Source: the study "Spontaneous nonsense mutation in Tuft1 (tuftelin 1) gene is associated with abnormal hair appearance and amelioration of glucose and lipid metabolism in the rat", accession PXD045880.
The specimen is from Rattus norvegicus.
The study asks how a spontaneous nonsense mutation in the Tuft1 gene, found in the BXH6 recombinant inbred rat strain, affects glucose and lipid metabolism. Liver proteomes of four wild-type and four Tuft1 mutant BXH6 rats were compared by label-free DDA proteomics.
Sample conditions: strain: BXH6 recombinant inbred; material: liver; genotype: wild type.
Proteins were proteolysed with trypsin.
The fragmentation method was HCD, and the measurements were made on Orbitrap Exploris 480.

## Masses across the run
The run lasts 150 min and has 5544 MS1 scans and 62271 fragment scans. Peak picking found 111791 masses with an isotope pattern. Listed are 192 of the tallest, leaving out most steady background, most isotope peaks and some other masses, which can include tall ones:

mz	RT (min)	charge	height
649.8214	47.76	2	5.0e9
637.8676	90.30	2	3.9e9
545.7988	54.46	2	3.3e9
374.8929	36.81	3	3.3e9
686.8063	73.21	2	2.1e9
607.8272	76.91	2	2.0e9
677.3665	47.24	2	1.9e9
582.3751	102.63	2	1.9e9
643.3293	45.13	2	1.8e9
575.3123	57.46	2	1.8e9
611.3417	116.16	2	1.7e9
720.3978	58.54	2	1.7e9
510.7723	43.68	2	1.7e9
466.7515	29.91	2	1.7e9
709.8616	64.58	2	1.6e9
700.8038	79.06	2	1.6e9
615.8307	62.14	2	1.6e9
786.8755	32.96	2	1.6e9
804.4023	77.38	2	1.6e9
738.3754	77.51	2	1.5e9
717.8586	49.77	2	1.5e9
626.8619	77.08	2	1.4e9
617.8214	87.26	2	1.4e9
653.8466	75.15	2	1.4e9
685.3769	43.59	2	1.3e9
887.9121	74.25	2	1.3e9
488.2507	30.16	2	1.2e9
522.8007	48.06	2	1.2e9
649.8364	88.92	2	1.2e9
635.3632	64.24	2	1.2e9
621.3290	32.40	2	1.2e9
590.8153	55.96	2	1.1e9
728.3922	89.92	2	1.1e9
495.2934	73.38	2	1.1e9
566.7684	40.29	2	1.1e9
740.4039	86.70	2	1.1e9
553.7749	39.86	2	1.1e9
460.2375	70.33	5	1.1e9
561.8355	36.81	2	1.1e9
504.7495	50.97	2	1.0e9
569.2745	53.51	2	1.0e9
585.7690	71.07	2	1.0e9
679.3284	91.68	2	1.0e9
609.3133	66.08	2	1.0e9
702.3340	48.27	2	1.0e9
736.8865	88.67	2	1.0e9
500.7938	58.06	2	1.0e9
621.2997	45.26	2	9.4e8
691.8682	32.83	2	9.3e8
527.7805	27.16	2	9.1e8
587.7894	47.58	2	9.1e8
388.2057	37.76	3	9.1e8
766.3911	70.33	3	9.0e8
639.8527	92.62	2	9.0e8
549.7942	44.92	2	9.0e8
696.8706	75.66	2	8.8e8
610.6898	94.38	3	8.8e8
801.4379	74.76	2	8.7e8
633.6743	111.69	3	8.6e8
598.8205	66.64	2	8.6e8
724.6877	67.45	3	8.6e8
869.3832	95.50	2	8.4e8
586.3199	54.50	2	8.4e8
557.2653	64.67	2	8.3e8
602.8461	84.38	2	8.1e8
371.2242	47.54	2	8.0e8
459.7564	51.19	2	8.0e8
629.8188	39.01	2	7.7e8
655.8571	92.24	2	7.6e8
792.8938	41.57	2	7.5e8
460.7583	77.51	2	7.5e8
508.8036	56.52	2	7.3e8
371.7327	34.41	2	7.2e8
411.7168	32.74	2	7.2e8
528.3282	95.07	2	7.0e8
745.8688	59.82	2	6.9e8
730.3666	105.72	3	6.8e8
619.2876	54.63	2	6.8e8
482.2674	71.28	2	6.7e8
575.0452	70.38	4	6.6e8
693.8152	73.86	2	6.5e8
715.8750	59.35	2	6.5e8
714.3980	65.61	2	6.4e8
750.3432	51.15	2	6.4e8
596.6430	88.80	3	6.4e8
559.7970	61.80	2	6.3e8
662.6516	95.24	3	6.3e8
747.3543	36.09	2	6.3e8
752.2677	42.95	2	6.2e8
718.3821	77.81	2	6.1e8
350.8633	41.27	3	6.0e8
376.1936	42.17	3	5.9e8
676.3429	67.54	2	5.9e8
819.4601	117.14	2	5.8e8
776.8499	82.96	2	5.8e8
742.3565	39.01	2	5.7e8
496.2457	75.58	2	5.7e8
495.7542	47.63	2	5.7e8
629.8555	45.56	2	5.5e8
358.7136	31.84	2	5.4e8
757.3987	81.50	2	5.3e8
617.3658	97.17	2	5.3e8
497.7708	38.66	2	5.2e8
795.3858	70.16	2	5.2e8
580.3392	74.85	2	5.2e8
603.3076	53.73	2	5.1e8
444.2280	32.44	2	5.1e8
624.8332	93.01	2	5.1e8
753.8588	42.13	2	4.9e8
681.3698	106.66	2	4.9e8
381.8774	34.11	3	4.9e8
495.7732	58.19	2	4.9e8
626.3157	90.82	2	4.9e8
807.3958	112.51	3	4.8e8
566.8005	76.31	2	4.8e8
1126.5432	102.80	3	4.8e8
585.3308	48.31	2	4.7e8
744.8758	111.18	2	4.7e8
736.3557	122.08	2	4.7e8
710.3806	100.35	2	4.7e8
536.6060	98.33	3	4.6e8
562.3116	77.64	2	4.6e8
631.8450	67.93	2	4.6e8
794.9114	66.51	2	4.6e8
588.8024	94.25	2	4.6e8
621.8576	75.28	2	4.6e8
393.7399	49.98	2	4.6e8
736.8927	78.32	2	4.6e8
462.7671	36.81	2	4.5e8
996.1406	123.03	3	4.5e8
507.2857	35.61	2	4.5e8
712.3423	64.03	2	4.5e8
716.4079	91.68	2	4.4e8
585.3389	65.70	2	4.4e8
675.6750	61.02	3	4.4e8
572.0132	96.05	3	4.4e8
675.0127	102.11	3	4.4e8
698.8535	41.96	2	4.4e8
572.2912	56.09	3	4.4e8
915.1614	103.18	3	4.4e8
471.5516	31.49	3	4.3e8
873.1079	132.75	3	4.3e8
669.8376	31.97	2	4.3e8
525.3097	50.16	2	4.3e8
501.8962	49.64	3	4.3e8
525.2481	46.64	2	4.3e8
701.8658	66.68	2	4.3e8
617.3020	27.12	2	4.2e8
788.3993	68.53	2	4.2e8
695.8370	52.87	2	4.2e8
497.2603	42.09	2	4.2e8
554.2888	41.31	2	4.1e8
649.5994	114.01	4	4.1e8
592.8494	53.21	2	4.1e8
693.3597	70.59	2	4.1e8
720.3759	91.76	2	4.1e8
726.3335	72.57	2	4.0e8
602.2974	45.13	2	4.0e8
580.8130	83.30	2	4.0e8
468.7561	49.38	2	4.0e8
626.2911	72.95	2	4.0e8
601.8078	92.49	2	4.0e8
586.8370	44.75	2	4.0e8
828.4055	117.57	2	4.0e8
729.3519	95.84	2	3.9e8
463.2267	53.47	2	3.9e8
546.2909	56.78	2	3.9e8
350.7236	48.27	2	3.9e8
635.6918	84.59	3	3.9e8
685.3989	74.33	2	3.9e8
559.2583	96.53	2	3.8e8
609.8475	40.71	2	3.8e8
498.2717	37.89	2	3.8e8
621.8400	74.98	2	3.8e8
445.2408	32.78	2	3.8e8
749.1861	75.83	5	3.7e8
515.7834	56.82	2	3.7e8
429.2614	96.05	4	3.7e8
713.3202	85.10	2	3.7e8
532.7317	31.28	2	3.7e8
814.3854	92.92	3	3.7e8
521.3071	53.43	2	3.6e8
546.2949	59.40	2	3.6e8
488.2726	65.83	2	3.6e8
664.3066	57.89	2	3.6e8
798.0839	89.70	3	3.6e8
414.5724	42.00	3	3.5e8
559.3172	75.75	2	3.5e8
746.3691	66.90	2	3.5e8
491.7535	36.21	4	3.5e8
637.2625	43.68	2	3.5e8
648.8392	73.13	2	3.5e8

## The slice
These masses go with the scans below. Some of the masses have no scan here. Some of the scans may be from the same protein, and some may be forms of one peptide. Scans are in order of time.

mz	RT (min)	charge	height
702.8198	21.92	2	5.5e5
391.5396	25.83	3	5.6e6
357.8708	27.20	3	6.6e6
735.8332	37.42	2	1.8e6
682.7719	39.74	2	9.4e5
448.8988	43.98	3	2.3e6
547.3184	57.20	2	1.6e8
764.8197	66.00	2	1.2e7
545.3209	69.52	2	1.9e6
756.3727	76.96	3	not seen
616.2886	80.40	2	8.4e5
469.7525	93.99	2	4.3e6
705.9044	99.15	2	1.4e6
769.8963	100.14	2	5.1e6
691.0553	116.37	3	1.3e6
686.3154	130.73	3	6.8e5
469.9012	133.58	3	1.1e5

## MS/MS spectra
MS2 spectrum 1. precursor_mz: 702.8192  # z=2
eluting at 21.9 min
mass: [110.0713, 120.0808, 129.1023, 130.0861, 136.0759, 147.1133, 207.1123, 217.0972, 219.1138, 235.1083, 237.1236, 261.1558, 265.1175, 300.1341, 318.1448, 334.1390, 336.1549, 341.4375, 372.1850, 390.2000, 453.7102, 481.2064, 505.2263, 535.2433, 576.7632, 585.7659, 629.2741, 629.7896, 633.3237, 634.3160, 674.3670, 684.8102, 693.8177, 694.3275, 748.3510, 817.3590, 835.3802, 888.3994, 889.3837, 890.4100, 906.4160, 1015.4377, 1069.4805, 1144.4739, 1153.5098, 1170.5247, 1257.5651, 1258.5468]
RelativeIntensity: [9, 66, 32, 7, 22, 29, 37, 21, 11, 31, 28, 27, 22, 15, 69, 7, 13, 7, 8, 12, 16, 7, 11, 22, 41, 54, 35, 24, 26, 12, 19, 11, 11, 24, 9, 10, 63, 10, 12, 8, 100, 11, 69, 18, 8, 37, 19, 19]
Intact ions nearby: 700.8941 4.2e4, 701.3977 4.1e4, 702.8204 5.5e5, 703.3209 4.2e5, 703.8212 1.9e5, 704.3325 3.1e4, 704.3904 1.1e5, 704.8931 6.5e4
Best candidate: FSTYASDKDENK, firm
From: Zinc finger CCCH domain-containing protein 15 (Zc3h15, Q6U6G5)
Fragment matches: 120.0808 immonium F, 129.1023 y_1-H2O+, 130.0861 y_1-NH3+, 136.0759 immonium Y, 147.1133 y_1+, 207.1123 a_2+, 217.0972 b_2-H2O+, 235.1083 b_2+, 237.1236 TY-CO internal, 261.1558 y_2+, 265.1175 TY internal, 318.1448 b_3-H2O+, 336.1549 b_3+, 372.1850 y_3-H2O+, 390.2000 y_3+, 453.7102 y_8++, 481.2064 b_4-H2O+, 505.2263 y_4+, 535.2433 y_9++, 576.7632 y_10-H2O++, 585.7659 y_10++, 629.2741 y_11++, 633.3237 y_5+, 693.8177 parent-H2O++, 748.3510 y_6+, 817.3590 y_7-H2O+, 835.3802 y_7+, 888.3994 y_8-H2O+, 889.3837 y_8-NH3+, 906.4160 y_8+, 1015.4377 b_9+, 1069.4805 y_9+, 1144.4739 b_10+, 1153.5098 y_10-NH3+, 1170.5247 y_10+, 1257.5651 y_11+

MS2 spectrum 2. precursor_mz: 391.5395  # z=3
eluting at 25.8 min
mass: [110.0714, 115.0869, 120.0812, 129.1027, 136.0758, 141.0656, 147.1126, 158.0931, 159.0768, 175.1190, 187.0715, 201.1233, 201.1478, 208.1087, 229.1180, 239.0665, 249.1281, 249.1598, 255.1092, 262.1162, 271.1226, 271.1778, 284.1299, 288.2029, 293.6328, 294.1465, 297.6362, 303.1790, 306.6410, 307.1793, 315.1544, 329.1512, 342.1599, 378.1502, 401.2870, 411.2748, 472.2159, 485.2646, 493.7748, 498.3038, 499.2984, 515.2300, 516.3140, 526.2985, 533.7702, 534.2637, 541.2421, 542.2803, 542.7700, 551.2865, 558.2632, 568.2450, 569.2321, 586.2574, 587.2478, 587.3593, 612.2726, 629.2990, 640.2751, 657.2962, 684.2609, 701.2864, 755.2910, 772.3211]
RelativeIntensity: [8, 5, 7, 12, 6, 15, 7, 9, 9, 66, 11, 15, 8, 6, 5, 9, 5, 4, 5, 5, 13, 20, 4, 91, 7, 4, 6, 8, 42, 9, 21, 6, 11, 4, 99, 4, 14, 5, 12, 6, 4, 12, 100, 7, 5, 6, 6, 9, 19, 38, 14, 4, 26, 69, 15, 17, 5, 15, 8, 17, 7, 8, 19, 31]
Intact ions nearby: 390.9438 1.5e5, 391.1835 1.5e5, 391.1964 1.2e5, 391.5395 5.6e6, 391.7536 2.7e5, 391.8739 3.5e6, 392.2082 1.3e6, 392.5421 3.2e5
Best candidate: ADRENADIIR, firm
From: ATPase family AAA domain-containing protein 3A (Atad3a, Q3KRE0)
Fragment matches: 158.0931 y_1-NH3+, 159.0768 a_2+, 175.1190 y_1+, 187.0715 b_2+, 201.1233 DI-CO internal, 201.1478 y_3++, 229.1180 DI internal, 271.1778 y_2-NH3+, 288.2029 y_2+, 293.6328 b_5++, 329.1512 b_6++, 378.1502 b_7-NH3++, 401.2870 y_3+, 472.2159 b_4+, 485.2646 y_8-NH3++, 493.7748 y_8++, 498.3038 y_4-H2O+, 516.3140 y_4+, 542.2803 y_9-H2O++, 542.7700 y_9-NH3++, 551.2865 y_9++, 558.2632 a_5+, 568.2450 b_5-H2O+, 569.2321 b_5-NH3+, 586.2574 b_5+, 629.2990 a_6+, 640.2751 b_6-NH3+, 657.2962 b_6+, 755.2910 b_7-NH3+, 772.3211 b_7+

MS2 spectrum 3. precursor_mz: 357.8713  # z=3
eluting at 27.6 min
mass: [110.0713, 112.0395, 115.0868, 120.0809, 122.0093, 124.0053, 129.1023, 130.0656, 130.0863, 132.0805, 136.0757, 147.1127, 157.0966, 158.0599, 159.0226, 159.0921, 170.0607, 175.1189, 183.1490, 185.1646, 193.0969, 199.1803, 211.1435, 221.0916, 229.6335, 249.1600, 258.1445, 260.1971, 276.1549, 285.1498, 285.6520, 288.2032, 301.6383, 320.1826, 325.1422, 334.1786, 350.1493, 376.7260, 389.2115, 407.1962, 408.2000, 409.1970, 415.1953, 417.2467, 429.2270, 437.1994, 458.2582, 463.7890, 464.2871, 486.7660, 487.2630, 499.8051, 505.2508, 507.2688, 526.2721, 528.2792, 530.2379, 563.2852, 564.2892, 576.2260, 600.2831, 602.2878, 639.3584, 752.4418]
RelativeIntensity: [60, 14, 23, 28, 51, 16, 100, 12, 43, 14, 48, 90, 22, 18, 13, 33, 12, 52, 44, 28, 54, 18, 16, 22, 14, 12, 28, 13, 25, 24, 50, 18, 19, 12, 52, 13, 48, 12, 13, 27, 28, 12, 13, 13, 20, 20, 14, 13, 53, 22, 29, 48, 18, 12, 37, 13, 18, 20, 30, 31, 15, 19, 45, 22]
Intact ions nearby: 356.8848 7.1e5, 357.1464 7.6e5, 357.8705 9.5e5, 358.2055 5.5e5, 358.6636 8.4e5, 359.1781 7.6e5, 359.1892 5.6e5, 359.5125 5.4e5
Best candidate: VGYILHQNK, firm
From: Mannan-binding lectin serine protease 2 (Masp2, Q9JJS8)
Fragment matches: 110.0713 immonium H, 129.1023 a_2+, 130.0863 y_1-NH3+, 136.0757 immonium Y, 147.1127 y_1+, 157.0966 b_2+, 320.1826 y_5++, 334.1786 GYI internal, 376.7260 y_6++, 389.2115 y_3+, 458.2582 y_7++, 486.7660 y_8++, 526.2721 y_4+, 639.3584 y_5+, 752.4418 y_6+

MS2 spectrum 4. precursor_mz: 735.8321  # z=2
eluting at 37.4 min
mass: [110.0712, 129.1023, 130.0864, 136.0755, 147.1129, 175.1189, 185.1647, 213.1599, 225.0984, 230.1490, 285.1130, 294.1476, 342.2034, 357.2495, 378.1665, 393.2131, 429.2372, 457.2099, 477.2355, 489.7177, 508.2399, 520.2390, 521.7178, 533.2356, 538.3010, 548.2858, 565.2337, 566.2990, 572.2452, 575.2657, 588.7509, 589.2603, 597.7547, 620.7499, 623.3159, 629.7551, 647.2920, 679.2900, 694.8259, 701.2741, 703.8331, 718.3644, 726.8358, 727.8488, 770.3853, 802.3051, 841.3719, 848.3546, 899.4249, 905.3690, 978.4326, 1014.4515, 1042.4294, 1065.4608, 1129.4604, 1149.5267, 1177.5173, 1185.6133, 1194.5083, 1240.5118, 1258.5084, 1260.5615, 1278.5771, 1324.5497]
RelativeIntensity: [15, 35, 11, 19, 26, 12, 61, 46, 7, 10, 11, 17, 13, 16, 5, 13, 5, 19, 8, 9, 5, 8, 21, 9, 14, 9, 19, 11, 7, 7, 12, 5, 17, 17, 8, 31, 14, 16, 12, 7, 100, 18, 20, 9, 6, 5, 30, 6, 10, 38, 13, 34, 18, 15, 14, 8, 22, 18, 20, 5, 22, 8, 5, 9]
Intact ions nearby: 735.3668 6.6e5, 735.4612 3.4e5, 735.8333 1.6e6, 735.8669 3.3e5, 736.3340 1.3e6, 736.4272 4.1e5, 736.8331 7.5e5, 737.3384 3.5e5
Best candidate: LVESHGFEDYM[Oxidation]K, firm
From: Fatty acid-binding protein 5 (Fabp5, P55053)
Fragment matches: 110.0712 immonium H, 129.1023 y_1-H2O+, 130.0864 y_1-NH3+, 136.0755 immonium Y, 147.1129 y_1+, 185.1647 a_2+, 213.1599 b_2+, 225.0984 SH internal, 230.1490 y_2-CH4SO+, 294.1476 y_2+, 342.2034 b_3+, 393.2131 y_3-CH4SO+, 429.2372 b_4+, 457.2099 y_3+, 489.7177 y_8-CH4SO++, 508.2399 y_4-CH4SO+, 521.7178 y_8++, 533.2356 y_9-CH4SO++, 538.3010 a_5+, 548.2858 b_5-H2O+, 565.2337 y_9++, 566.2990 b_5+, 589.2603 b_10++, 597.7547 y_10-CH4SO++, 620.7499 y_10-H2O++, 623.3159 b_6+, 629.7551 y_10++, 647.2920 y_11-CH4SO++, 679.2900 y_11++, 701.2741 y_5+, 703.8331 parent-CH4SO++, 770.3853 b_7+, 841.3719 y_7-CH4SO+, 848.3546 y_6+, 899.4249 b_8+, 905.3690 y_7+, 978.4326 y_8-CH4SO+, 1014.4515 b_9+, 1042.4294 y_8+, 1065.4608 y_9-CH4SO+, 1129.4604 y_9+, 1149.5267 a_10+, 1177.5173 b_10+, 1194.5083 y_10-CH4SO+, 1258.5084 y_10+, 1324.5497 b_11+

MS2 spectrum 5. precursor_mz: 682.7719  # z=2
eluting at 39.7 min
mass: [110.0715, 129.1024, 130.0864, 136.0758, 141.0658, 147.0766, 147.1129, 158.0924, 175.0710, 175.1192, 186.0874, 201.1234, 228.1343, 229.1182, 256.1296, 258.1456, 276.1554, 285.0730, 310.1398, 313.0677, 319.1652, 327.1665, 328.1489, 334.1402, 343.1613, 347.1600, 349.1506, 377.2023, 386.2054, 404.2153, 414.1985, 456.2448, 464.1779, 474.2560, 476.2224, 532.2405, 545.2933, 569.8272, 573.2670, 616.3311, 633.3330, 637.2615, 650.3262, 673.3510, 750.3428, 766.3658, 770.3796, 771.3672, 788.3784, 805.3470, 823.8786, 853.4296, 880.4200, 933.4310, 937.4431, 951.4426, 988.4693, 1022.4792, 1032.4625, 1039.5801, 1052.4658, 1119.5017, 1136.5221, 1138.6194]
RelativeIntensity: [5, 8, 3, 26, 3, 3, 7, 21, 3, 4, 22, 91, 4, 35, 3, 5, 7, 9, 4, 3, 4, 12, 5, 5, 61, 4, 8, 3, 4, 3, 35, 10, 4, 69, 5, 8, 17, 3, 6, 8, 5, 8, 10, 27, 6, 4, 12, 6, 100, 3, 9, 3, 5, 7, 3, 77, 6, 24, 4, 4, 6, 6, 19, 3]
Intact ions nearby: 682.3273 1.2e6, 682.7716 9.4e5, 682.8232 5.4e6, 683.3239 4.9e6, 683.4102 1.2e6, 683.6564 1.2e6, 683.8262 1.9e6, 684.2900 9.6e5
Best candidate: YC[Methylthio]SSQIDAEM[Oxidation]R, good
From: Vitamin D-binding protein (Gc, P04276)
Fragment matches: 136.0758 immonium Y, 158.0924 y_1-NH3+, 175.1192 y_1+, 285.0730 a_2+, 313.0677 b_2+, 573.2670 y_5-CH4SO+, 637.2615 y_5+, 750.3428 y_6+, 988.4693 y_9-CH4SO+, 1052.4658 y_9+
Probably co-isolated: DINAYNGAAPTEK/2 at m/z 682.33, with 147.1129 y_1+, 229.1182 b_2+, 276.1554 y_2+, 343.1613 b_3+, 377.2023 y_3+, 414.1985 b_4+, 474.2560 y_4+, 545.2933 y_5+, 616.3311 y_6+, 673.3510 y_7+

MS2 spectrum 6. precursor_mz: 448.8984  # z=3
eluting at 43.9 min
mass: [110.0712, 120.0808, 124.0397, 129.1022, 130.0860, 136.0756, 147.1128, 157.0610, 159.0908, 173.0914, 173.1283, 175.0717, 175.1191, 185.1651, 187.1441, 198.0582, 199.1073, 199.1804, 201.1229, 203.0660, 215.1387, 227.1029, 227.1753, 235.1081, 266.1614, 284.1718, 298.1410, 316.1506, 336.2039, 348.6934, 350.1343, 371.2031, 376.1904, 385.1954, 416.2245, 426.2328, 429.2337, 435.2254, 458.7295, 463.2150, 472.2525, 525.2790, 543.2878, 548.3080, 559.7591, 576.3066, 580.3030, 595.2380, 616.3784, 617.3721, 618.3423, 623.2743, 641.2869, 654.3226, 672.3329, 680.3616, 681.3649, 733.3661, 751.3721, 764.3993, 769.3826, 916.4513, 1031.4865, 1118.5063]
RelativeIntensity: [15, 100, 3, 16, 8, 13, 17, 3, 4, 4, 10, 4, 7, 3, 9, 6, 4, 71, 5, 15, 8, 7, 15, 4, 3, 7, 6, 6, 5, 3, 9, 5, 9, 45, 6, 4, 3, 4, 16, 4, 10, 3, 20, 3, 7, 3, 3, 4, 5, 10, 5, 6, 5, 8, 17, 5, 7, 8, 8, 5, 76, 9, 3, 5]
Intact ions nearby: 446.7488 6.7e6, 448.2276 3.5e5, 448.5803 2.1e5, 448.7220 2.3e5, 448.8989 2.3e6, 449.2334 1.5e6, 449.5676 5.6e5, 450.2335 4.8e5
Best candidate: LISDFPEATSHK, firm
From: Kininogen-1 (Kng1, P08934)
Fragment matches: 110.0712 immonium H, 120.0808 immonium F, 129.1022 y_1-H2O+, 130.0860 y_1-NH3+, 147.1128 y_1+, 173.0914 AT internal, 173.1283 IS-CO internal, 175.0717 SD-CO internal, 199.1073 PE-CO internal, 199.1804 a_2+, 201.1229 IS internal, 203.0660 SD internal, 227.1029 PE internal, 227.1753 b_2+, 266.1614 y_2-H2O+, 284.1718 y_2+, 298.1410 PEA internal, 316.1506 ISD internal, 350.1343 SDF internal, 371.2031 y_3+, 376.1904 y_7-H2O++, 385.1954 y_7++, 429.2337 b_4+, 458.7295 y_8++, 463.2150 ISDF internal, 472.2525 y_4+, 525.2790 y_5-H2O+, 543.2878 y_5+, 548.3080 a_5+, 559.7591 y_10++, 576.3066 b_5+, 623.2743 PEATSH internal, 654.3226 y_6-H2O+, 672.3329 y_6+, 751.3721 y_7-H2O+, 769.3826 y_7+, 916.4513 y_8+, 1031.4865 y_9+, 1118.5063 y_10+

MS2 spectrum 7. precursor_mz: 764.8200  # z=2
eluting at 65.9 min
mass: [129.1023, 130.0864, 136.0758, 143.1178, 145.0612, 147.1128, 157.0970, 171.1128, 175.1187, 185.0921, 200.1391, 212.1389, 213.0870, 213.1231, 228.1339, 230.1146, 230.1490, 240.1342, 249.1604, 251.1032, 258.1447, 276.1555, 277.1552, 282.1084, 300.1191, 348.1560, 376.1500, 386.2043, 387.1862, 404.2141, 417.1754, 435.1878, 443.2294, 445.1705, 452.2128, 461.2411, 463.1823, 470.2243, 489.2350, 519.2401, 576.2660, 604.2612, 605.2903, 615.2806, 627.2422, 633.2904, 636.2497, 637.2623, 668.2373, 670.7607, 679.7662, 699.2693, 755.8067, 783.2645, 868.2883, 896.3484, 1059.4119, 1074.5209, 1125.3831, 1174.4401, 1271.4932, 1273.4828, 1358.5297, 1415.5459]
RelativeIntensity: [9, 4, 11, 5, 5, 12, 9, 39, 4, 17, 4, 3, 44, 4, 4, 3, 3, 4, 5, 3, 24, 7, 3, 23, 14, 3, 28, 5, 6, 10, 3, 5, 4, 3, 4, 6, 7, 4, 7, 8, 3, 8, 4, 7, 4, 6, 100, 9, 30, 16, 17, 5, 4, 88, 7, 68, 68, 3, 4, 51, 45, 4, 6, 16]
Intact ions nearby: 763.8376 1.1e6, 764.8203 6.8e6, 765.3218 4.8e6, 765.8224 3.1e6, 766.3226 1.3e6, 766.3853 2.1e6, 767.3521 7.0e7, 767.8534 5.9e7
Best candidate: LGSPDYIDC[Methylthio]DQEK, firm
From: 6-phosphofructo-2-kinase/fructose-2,6-bisphosphatase 1 (Pfkfb1, P07953)
Fragment matches: 129.1023 y_1-H2O+, 130.0864 y_1-NH3+, 136.0758 immonium Y, 143.1178 a_2+, 145.0612 GS internal, 147.1128 y_1+, 157.0970 SP-CO internal, 171.1128 b_2+, 185.0921 SP internal, 213.0870 PD internal, 230.1490 a_3+, 240.1342 b_3-H2O+, 249.1604 YI-CO internal, 258.1447 b_3+, 276.1555 y_2+, 277.1552 YI internal, 282.1084 SPD-H2O internal, 300.1191 SPD internal, 376.1500 PDY internal, 386.2043 y_3-H2O+, 387.1862 y_3-NH3+, 404.2141 y_3+, 452.2128 b_5-H2O+, 463.1823 SPDY internal, 470.2243 b_5+, 489.2350 PDYI internal, 519.2401 y_4+, 604.2612 PDYID internal, 605.2903 a_6+, 615.2806 b_6-H2O+, 627.2422 y_10-H2O++, 633.2904 b_6+, 636.2497 y_10++, 668.2373 y_5+, 670.7607 y_11-H2O++, 679.7662 y_11++, 699.2693 y_12-H2O++, 755.8067 parent-H2O++, 783.2645 y_6+, 896.3484 y_7+, 1059.4119 y_8+, 1174.4401 y_9+, 1271.4932 y_10+, 1358.5297 y_11+, 1415.5459 y_12+

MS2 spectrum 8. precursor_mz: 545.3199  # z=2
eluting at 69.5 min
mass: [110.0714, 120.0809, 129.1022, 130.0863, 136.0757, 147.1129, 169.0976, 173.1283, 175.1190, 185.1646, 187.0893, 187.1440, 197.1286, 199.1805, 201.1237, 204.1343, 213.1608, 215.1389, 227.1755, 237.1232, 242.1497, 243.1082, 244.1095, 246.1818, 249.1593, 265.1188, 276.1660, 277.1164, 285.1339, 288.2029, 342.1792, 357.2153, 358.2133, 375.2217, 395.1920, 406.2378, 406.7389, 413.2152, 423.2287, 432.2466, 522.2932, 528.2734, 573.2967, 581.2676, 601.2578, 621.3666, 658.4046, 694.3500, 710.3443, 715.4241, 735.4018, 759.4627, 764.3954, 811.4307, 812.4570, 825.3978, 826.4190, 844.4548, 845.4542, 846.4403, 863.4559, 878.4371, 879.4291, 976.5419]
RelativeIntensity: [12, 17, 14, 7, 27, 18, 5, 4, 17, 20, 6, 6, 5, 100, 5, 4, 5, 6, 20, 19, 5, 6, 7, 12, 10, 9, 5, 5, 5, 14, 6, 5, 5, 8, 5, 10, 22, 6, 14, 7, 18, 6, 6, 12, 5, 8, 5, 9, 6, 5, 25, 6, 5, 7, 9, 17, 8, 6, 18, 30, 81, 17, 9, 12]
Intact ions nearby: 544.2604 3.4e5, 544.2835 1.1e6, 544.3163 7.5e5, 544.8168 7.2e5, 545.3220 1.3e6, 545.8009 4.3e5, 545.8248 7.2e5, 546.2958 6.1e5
Best candidate: LIQNVFEVK, firm
From: Exocyst complex component 5 (Exoc5, P97878)
Fragment matches: 120.0809 immonium F, 129.1022 y_1-H2O+, 130.0863 y_1-NH3+, 147.1129 y_1+, 199.1805 a_2+, 227.1755 b_2+, 242.1497 IQ internal, 243.1082 QN internal, 246.1818 y_2+, 277.1164 FE internal, 342.1792 QNV internal, 357.2153 y_3-H2O+, 375.2217 y_3+, 423.2287 y_7-H2O++, 522.2932 y_4+, 621.3666 y_5+, 715.4241 b_6+, 735.4018 y_6+, 844.4548 b_7+, 845.4542 y_7-H2O+, 846.4403 y_7-NH3+, 863.4559 y_7+, 976.5419 y_8+

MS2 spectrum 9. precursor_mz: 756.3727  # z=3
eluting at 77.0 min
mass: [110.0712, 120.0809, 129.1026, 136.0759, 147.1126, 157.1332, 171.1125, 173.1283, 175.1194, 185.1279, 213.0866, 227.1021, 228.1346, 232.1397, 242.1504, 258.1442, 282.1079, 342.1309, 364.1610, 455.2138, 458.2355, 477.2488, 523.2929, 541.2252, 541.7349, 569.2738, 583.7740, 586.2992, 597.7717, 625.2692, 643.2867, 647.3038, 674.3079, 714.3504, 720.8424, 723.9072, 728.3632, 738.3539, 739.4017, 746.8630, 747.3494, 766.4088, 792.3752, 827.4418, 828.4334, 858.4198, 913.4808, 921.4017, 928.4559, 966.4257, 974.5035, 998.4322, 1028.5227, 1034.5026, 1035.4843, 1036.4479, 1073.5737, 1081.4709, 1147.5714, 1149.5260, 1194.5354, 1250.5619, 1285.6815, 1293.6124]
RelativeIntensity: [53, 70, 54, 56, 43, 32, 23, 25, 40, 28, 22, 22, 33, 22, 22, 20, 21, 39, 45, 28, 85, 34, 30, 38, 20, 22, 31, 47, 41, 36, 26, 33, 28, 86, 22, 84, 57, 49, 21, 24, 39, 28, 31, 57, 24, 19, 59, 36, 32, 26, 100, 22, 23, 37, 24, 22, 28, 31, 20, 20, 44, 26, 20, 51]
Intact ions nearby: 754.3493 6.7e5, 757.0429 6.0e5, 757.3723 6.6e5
Best candidate: DPSLSQSHNDLVFLQQPEGR, firm
From: C2 calcium-dependent domain containing 2 (C2cd2, A6IQH6)
Fragment matches: 110.0712 immonium H, 120.0809 immonium F, 175.1194 y_1+, 213.0866 b_2+, 227.1021 PE internal, 232.1397 y_2+, 242.1504 LQ internal, 282.1079 b_3-H2O+, 458.2355 y_4+, 541.2252 b_10++, 569.2738 y_5-NH3+, 586.2992 y_5+, 597.7717 b_11++, 647.3038 b_12++, 714.3504 y_6+, 720.8424 b_13++, 827.4418 y_7+, 966.4257 b_9+, 974.5035 y_8+, 1073.5737 y_9+, 1194.5354 b_11+, 1293.6124 b_12+

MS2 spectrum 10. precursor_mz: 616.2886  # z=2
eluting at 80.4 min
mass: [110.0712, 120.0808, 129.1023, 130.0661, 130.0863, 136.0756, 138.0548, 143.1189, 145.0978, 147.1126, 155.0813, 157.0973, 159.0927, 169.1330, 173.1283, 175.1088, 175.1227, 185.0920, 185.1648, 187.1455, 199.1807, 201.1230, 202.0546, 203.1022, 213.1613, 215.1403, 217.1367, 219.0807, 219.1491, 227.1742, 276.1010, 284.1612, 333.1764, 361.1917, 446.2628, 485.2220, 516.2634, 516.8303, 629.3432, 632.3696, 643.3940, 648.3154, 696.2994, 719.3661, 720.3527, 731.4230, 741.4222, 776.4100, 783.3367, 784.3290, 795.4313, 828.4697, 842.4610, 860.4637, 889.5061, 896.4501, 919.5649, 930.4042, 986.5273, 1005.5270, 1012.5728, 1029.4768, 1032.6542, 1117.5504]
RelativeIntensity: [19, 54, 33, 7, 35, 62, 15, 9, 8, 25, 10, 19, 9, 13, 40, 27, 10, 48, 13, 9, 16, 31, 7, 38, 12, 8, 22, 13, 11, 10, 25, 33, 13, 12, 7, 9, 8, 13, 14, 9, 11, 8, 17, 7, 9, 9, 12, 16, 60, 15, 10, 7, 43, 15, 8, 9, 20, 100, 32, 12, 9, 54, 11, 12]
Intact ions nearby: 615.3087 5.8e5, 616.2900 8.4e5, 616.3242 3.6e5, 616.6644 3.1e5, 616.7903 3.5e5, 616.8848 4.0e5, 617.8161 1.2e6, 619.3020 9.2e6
Best candidate: TTVFSC[Methylthio]TLGEK, firm
From: Fatty acid-binding protein 5 (Fabp5, P55053)
Fragment matches: 120.0808 immonium F, 129.1023 y_1-H2O+, 130.0863 y_1-NH3+, 147.1126 y_1+, 175.1088 a_2+, 185.0920 b_2-H2O+, 203.1022 b_2+, 284.1612 b_3-H2O+, 333.1764 y_3+, 446.2628 y_4+, 696.2994 y_6+, 783.3367 y_7+, 930.4042 y_8+, 1029.4768 y_9+

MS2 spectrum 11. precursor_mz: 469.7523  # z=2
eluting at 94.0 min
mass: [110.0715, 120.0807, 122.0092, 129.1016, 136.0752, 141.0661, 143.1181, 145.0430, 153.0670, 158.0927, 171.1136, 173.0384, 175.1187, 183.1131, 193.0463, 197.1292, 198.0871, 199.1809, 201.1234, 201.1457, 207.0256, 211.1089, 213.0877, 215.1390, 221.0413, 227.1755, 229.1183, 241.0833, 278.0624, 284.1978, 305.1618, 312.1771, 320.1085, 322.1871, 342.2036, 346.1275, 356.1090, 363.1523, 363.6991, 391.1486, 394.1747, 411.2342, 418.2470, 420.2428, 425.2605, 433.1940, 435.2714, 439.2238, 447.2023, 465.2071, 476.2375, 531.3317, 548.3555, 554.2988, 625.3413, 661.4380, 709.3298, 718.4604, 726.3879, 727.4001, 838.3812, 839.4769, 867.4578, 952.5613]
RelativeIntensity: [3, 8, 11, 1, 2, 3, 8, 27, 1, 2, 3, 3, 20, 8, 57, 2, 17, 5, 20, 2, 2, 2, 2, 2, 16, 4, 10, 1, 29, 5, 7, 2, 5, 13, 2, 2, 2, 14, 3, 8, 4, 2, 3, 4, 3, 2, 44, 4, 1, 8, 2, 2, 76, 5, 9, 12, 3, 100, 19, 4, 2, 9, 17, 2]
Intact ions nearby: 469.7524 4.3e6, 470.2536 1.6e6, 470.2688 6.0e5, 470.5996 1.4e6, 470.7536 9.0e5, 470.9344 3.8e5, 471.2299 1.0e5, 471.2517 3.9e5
Best candidate: AC[Methylthio]GLIIFR, firm
From: Bis(5'-nucleosyl)-tetraphosphatase [asymmetrical] (Nudt2, Q6PEC0)
Fragment matches: 120.0807 immonium F, 143.1181 GL-CO internal, 158.0927 y_1-NH3+, 171.1136 GL internal, 175.1187 y_1+, 193.0463 a_2+, 199.1809 LI-CO internal, 207.0256 C[Methylthio]G internal, 221.0413 b_2+, 227.1755 LI internal, 278.0624 b_3+, 284.1978 GLI internal, 305.1618 y_2-NH3+, 320.1085 C[Methylthio]GL internal, 322.1871 y_2+, 363.1523 a_4+, 391.1486 b_4+, 418.2470 y_3-NH3+, 433.1940 C[Methylthio]GLI internal, 435.2714 y_3+, 531.3317 y_4-NH3+, 548.3555 y_4+, 661.4380 y_5+, 718.4604 y_6+, 867.4578 y_7+
Probably co-isolated: EVLDILTAELHR/3 at m/z 470.27, with 229.1183 b_2+, 312.1771 y_2+, 342.2036 b_3+, 425.2605 y_3+, 625.3413 y_5+, 726.3879 y_6+, 839.4769 y_7+, 952.5613 y_8+

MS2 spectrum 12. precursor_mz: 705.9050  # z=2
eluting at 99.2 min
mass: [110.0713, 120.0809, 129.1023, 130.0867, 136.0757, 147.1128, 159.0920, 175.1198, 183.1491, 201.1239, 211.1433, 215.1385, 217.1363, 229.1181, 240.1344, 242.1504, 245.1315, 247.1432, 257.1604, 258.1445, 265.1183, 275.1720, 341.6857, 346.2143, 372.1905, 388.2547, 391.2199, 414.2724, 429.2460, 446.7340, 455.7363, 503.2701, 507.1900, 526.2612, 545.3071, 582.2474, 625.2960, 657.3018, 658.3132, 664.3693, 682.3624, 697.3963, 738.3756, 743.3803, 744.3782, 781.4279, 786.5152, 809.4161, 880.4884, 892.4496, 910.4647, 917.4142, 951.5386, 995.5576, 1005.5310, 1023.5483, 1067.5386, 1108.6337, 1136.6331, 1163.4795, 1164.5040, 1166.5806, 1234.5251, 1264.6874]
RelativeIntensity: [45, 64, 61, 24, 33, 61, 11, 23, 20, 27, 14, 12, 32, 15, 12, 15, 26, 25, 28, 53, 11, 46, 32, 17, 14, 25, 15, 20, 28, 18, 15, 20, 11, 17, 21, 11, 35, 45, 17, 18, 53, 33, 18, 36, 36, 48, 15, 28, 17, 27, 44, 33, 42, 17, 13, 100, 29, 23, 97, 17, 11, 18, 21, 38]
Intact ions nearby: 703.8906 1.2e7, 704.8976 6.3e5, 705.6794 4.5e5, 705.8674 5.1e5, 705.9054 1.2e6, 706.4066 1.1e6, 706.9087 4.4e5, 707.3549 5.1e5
Best candidate: [Gln->pyro-Glu]-QRLEDLATLIQK, firm
From: Unconventional myosin-Ib (Myo1b, Q05096)
Fragment matches: 129.1023 y_1-H2O+, 130.0867 y_1-NH3+, 147.1128 y_1+, 257.1604 y_2-H2O+, 258.1445 y_2-NH3+, 275.1720 y_2+, 388.2547 y_3+, 446.7340 b_8-H2O++, 455.7363 b_8++, 503.2701 b_9-H2O++, 625.2960 b_5+, 697.3963 parent-NH3++, 738.3756 b_6+, 786.5152 y_7+, 809.4161 b_7+, 892.4496 b_8-H2O+, 910.4647 b_8+, 995.5576 a_9+, 1005.5310 b_9-H2O+, 1023.5483 b_9+, 1108.6337 a_10+, 1136.6331 b_10+, 1264.6874 b_11+

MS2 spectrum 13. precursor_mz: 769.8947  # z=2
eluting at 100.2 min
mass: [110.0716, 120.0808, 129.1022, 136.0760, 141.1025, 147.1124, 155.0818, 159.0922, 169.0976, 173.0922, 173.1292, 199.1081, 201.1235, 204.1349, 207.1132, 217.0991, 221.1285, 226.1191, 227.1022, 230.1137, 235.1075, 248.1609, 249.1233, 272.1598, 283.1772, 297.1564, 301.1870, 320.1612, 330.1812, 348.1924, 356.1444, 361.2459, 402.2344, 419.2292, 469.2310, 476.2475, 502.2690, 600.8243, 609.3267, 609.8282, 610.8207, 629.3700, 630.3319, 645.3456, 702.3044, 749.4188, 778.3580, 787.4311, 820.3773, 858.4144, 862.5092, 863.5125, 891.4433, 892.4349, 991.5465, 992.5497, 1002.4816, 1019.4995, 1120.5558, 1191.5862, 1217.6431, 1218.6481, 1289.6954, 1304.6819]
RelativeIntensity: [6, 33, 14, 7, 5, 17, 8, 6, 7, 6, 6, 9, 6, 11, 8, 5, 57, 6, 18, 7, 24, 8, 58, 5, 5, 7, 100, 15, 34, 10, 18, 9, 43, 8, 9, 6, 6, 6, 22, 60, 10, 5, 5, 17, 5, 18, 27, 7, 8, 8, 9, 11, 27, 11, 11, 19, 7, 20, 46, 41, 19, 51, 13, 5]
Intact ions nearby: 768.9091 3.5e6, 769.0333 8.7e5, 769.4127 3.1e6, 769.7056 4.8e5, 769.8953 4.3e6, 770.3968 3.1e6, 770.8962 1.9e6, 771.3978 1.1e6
Best candidate: FSIATQIC[Methylthio]NITPGK, firm
From: Kininogen-1 (Kng1, P08934)
Fragment matches: 120.0808 immonium F, 129.1022 y_1-H2O+, 147.1124 y_1+, 155.0818 PG internal, 173.0922 AT internal, 173.1292 SI-CO internal, 199.1081 TP internal, 201.1235 SI internal, 204.1349 y_2+, 207.1132 a_2+, 217.0991 b_2-H2O+, 230.1137 TQ internal, 235.1075 b_2+, 272.1598 SIA internal, 283.1772 y_3-H2O+, 301.1870 y_3+, 330.1812 b_3-H2O+, 348.1924 b_3+, 402.2344 y_4+, 419.2292 b_4+, 502.2690 b_5-H2O+, 778.3580 y_7+, 891.4433 y_8+, 1002.4816 y_9-NH3+, 1019.4995 y_9+, 1120.5558 y_10+, 1191.5862 y_11+, 1304.6819 y_12+
Probably co-isolated: TFAPEEISAMVLTK/2 at m/z 768.91, with 248.1609 y_2+, 249.1233 b_2+, 320.1612 b_3+, 361.2459 y_3+, 749.4188 y_7+, 862.5092 y_8+, 991.5465 y_9+, 1217.6431 y_11+

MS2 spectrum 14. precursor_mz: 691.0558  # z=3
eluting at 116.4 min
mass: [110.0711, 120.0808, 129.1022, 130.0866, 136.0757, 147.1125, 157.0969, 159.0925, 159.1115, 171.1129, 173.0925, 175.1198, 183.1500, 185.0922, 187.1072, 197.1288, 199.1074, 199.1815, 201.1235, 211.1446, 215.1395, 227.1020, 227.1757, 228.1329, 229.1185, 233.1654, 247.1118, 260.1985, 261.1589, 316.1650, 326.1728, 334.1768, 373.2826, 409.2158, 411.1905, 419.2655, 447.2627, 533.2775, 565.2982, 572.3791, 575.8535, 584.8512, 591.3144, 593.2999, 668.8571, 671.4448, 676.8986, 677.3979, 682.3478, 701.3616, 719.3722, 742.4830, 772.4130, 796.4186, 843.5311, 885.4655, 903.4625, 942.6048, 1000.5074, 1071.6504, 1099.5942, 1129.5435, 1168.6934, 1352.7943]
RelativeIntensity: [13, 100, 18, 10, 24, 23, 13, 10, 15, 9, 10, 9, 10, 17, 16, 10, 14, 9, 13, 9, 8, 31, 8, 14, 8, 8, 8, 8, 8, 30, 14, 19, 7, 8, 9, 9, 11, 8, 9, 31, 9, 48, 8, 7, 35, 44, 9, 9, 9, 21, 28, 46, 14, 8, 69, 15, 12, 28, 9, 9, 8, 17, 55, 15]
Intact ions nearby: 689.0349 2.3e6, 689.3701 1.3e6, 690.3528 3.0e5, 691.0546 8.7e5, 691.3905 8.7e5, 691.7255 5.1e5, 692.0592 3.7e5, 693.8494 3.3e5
Best candidate: VSFLGSQPSPEVTAVAQLLK, firm
From: COMM domain-containing protein 5 (Commd5, Q9ERR2)
Fragment matches: 120.0808 immonium F, 129.1022 y_1-H2O+, 130.0866 y_1-NH3+, 147.1125 y_1+, 157.0969 PS-CO internal, 159.1115 a_2+, 171.1129 LG internal, 173.0925 TA internal, 185.0922 PS internal, 187.1072 b_2+, 199.1074 PE-CO internal, 199.1815 LL-CO internal, 201.1235 VT internal, 227.1020 PE internal, 227.1757 LL internal, 229.1185 EV internal, 233.1654 FL-CO internal, 260.1985 y_2+, 261.1589 FL internal, 316.1650 b_3-H2O+, 326.1728 PEV internal, 334.1768 b_3+, 373.2826 y_3+, 411.1905 PSPE internal, 419.2655 a_4+, 447.2627 b_4+, 572.3791 y_5+, 575.8535 y_11-H2O++, 584.8512 y_11++, 591.3144 b_6+, 671.4448 y_6+, 676.8986 y_13++, 677.3979 y_13++ isotope, 701.3616 b_7-H2O+, 719.3722 b_7+, 742.4830 y_7+, 843.5311 y_8+, 903.4625 b_9+, 942.6048 y_9+, 1000.5074 b_10+, 1071.6504 y_10+, 1129.5435 b_11+, 1168.6934 y_11+, 1352.7943 y_13+

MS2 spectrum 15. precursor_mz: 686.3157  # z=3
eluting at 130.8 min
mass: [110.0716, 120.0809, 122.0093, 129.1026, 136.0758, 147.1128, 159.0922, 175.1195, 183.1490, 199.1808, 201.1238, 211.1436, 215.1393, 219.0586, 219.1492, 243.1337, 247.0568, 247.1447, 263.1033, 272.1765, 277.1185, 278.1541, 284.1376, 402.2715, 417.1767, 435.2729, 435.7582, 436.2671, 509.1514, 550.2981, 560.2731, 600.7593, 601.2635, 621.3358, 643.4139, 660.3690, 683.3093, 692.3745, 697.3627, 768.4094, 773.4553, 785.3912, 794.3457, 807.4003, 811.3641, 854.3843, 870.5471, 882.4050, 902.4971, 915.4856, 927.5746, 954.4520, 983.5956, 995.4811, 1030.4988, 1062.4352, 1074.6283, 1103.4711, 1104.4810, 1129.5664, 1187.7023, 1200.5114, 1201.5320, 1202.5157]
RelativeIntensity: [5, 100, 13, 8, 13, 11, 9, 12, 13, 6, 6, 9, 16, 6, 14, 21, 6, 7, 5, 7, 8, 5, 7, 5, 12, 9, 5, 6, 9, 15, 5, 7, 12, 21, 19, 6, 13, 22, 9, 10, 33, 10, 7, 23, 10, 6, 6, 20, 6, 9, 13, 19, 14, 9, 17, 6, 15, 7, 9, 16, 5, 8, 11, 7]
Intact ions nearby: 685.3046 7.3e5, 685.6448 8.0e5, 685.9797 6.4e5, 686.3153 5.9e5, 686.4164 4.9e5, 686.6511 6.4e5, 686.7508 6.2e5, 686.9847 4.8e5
Best candidate: WLGLDEAC[Methylthio]QLAQFEEMK, good
From: Bis(5'-nucleosyl)-tetraphosphatase [asymmetrical] (Nudt2, Q6PEC0)
Fragment matches: 120.0809 immonium F, 129.1026 y_1-H2O+, 147.1128 y_1+, 159.0922 immonium W, 272.1765 a_2+, 278.1541 y_2+, 683.3093 y_5+, 785.3912 b_7+, 794.3457 y_6-NH3+, 811.3641 y_6+, 882.4050 y_7+, 995.4811 y_8+, 1062.4352 b_9+

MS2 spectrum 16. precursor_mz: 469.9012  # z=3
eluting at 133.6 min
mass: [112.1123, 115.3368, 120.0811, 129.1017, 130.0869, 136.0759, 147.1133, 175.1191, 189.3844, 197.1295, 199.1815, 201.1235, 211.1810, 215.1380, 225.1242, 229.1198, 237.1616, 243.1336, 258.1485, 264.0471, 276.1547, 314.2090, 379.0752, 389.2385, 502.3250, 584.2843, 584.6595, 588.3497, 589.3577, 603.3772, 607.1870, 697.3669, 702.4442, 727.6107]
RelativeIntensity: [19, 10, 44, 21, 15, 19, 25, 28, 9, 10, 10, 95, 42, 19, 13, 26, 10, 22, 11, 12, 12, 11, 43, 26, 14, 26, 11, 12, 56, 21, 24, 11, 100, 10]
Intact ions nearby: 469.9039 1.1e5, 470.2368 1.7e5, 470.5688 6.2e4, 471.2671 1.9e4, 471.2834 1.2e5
Best candidate: DIC[Methylthio]NDVLSLLEK, firm
From: 14-3-3 protein zeta/delta (Ywhaz, P63102)
Fragment matches: 129.1017 y_1-H2O+, 130.0869 y_1-NH3+, 147.1133 y_1+, 201.1235 a_2+, 215.1380 LE-CO internal, 225.1242 LE-H2O internal, 229.1198 b_2+, 243.1336 LE internal, 258.1485 y_2-H2O+, 264.0471 C[Methylthio]N internal, 276.1547 y_2+, 314.2090 LSL internal, 379.0752 C[Methylthio]ND internal, 389.2385 y_3+, 502.3250 y_4+, 589.3577 y_5+, 607.1870 b_5+, 702.4442 y_6+

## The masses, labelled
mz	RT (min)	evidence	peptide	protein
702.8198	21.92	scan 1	FSTYASDKDENK	Zc3h15
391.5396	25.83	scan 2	ADRENADIIR	Atad3a
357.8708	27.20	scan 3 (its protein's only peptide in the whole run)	VGYILHQNK	Masp2 (rests on one peptide)
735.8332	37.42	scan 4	LVESHGFEDYM[Oxidation]K	Fabp5
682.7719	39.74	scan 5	YC[Methylthio]SSQIDAEM[Oxidation]R	Gc
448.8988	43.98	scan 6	LISDFPEATSHK	Kng1
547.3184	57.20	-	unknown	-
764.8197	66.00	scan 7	LGSPDYIDC[Methylthio]DQEK	Pfkfb1
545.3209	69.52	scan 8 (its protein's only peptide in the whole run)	LIQNVFEVK	Exoc5 (rests on one peptide)
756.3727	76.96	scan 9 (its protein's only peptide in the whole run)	DPSLSQSHNDLVFLQQPEGR	C2cd2 (rests on one peptide)
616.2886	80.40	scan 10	TTVFSC[Methylthio]TLGEK	Fabp5
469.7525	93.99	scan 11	AC[Methylthio]GLIIFR	Nudt2
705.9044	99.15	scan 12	[Gln->pyro-Glu]-QRLEDLATLIQK	Myo1b
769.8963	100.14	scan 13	FSIATQIC[Methylthio]NITPGK	Kng1
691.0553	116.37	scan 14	VSFLGSQPSPEVTAVAQLLK	Commd5
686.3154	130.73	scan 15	WLGLDEAC[Methylthio]QLAQFEEMK	Nudt2
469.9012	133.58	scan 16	DIC[Methylthio]NDVLSLLEK	Ywhaz

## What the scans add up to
- Scans 4 and 10: 2 peptides of Fatty acid-binding protein 5 (Fabp5, P55053). These scans cover residues 13-24 and 62-72 of its 135 residues.
- Scans 6 and 13: 2 peptides of Kininogen-1 (Kng1, P08934). These scans cover residues 119-132 and 597-608 of its 639 residues.
- Scans 11 and 15: 2 peptides of Bis(5'-nucleosyl)-tetraphosphatase [asymmetrical] (Nudt2, Q6PEC0). These scans cover residues 5-12 and 116-132 of its 147 residues.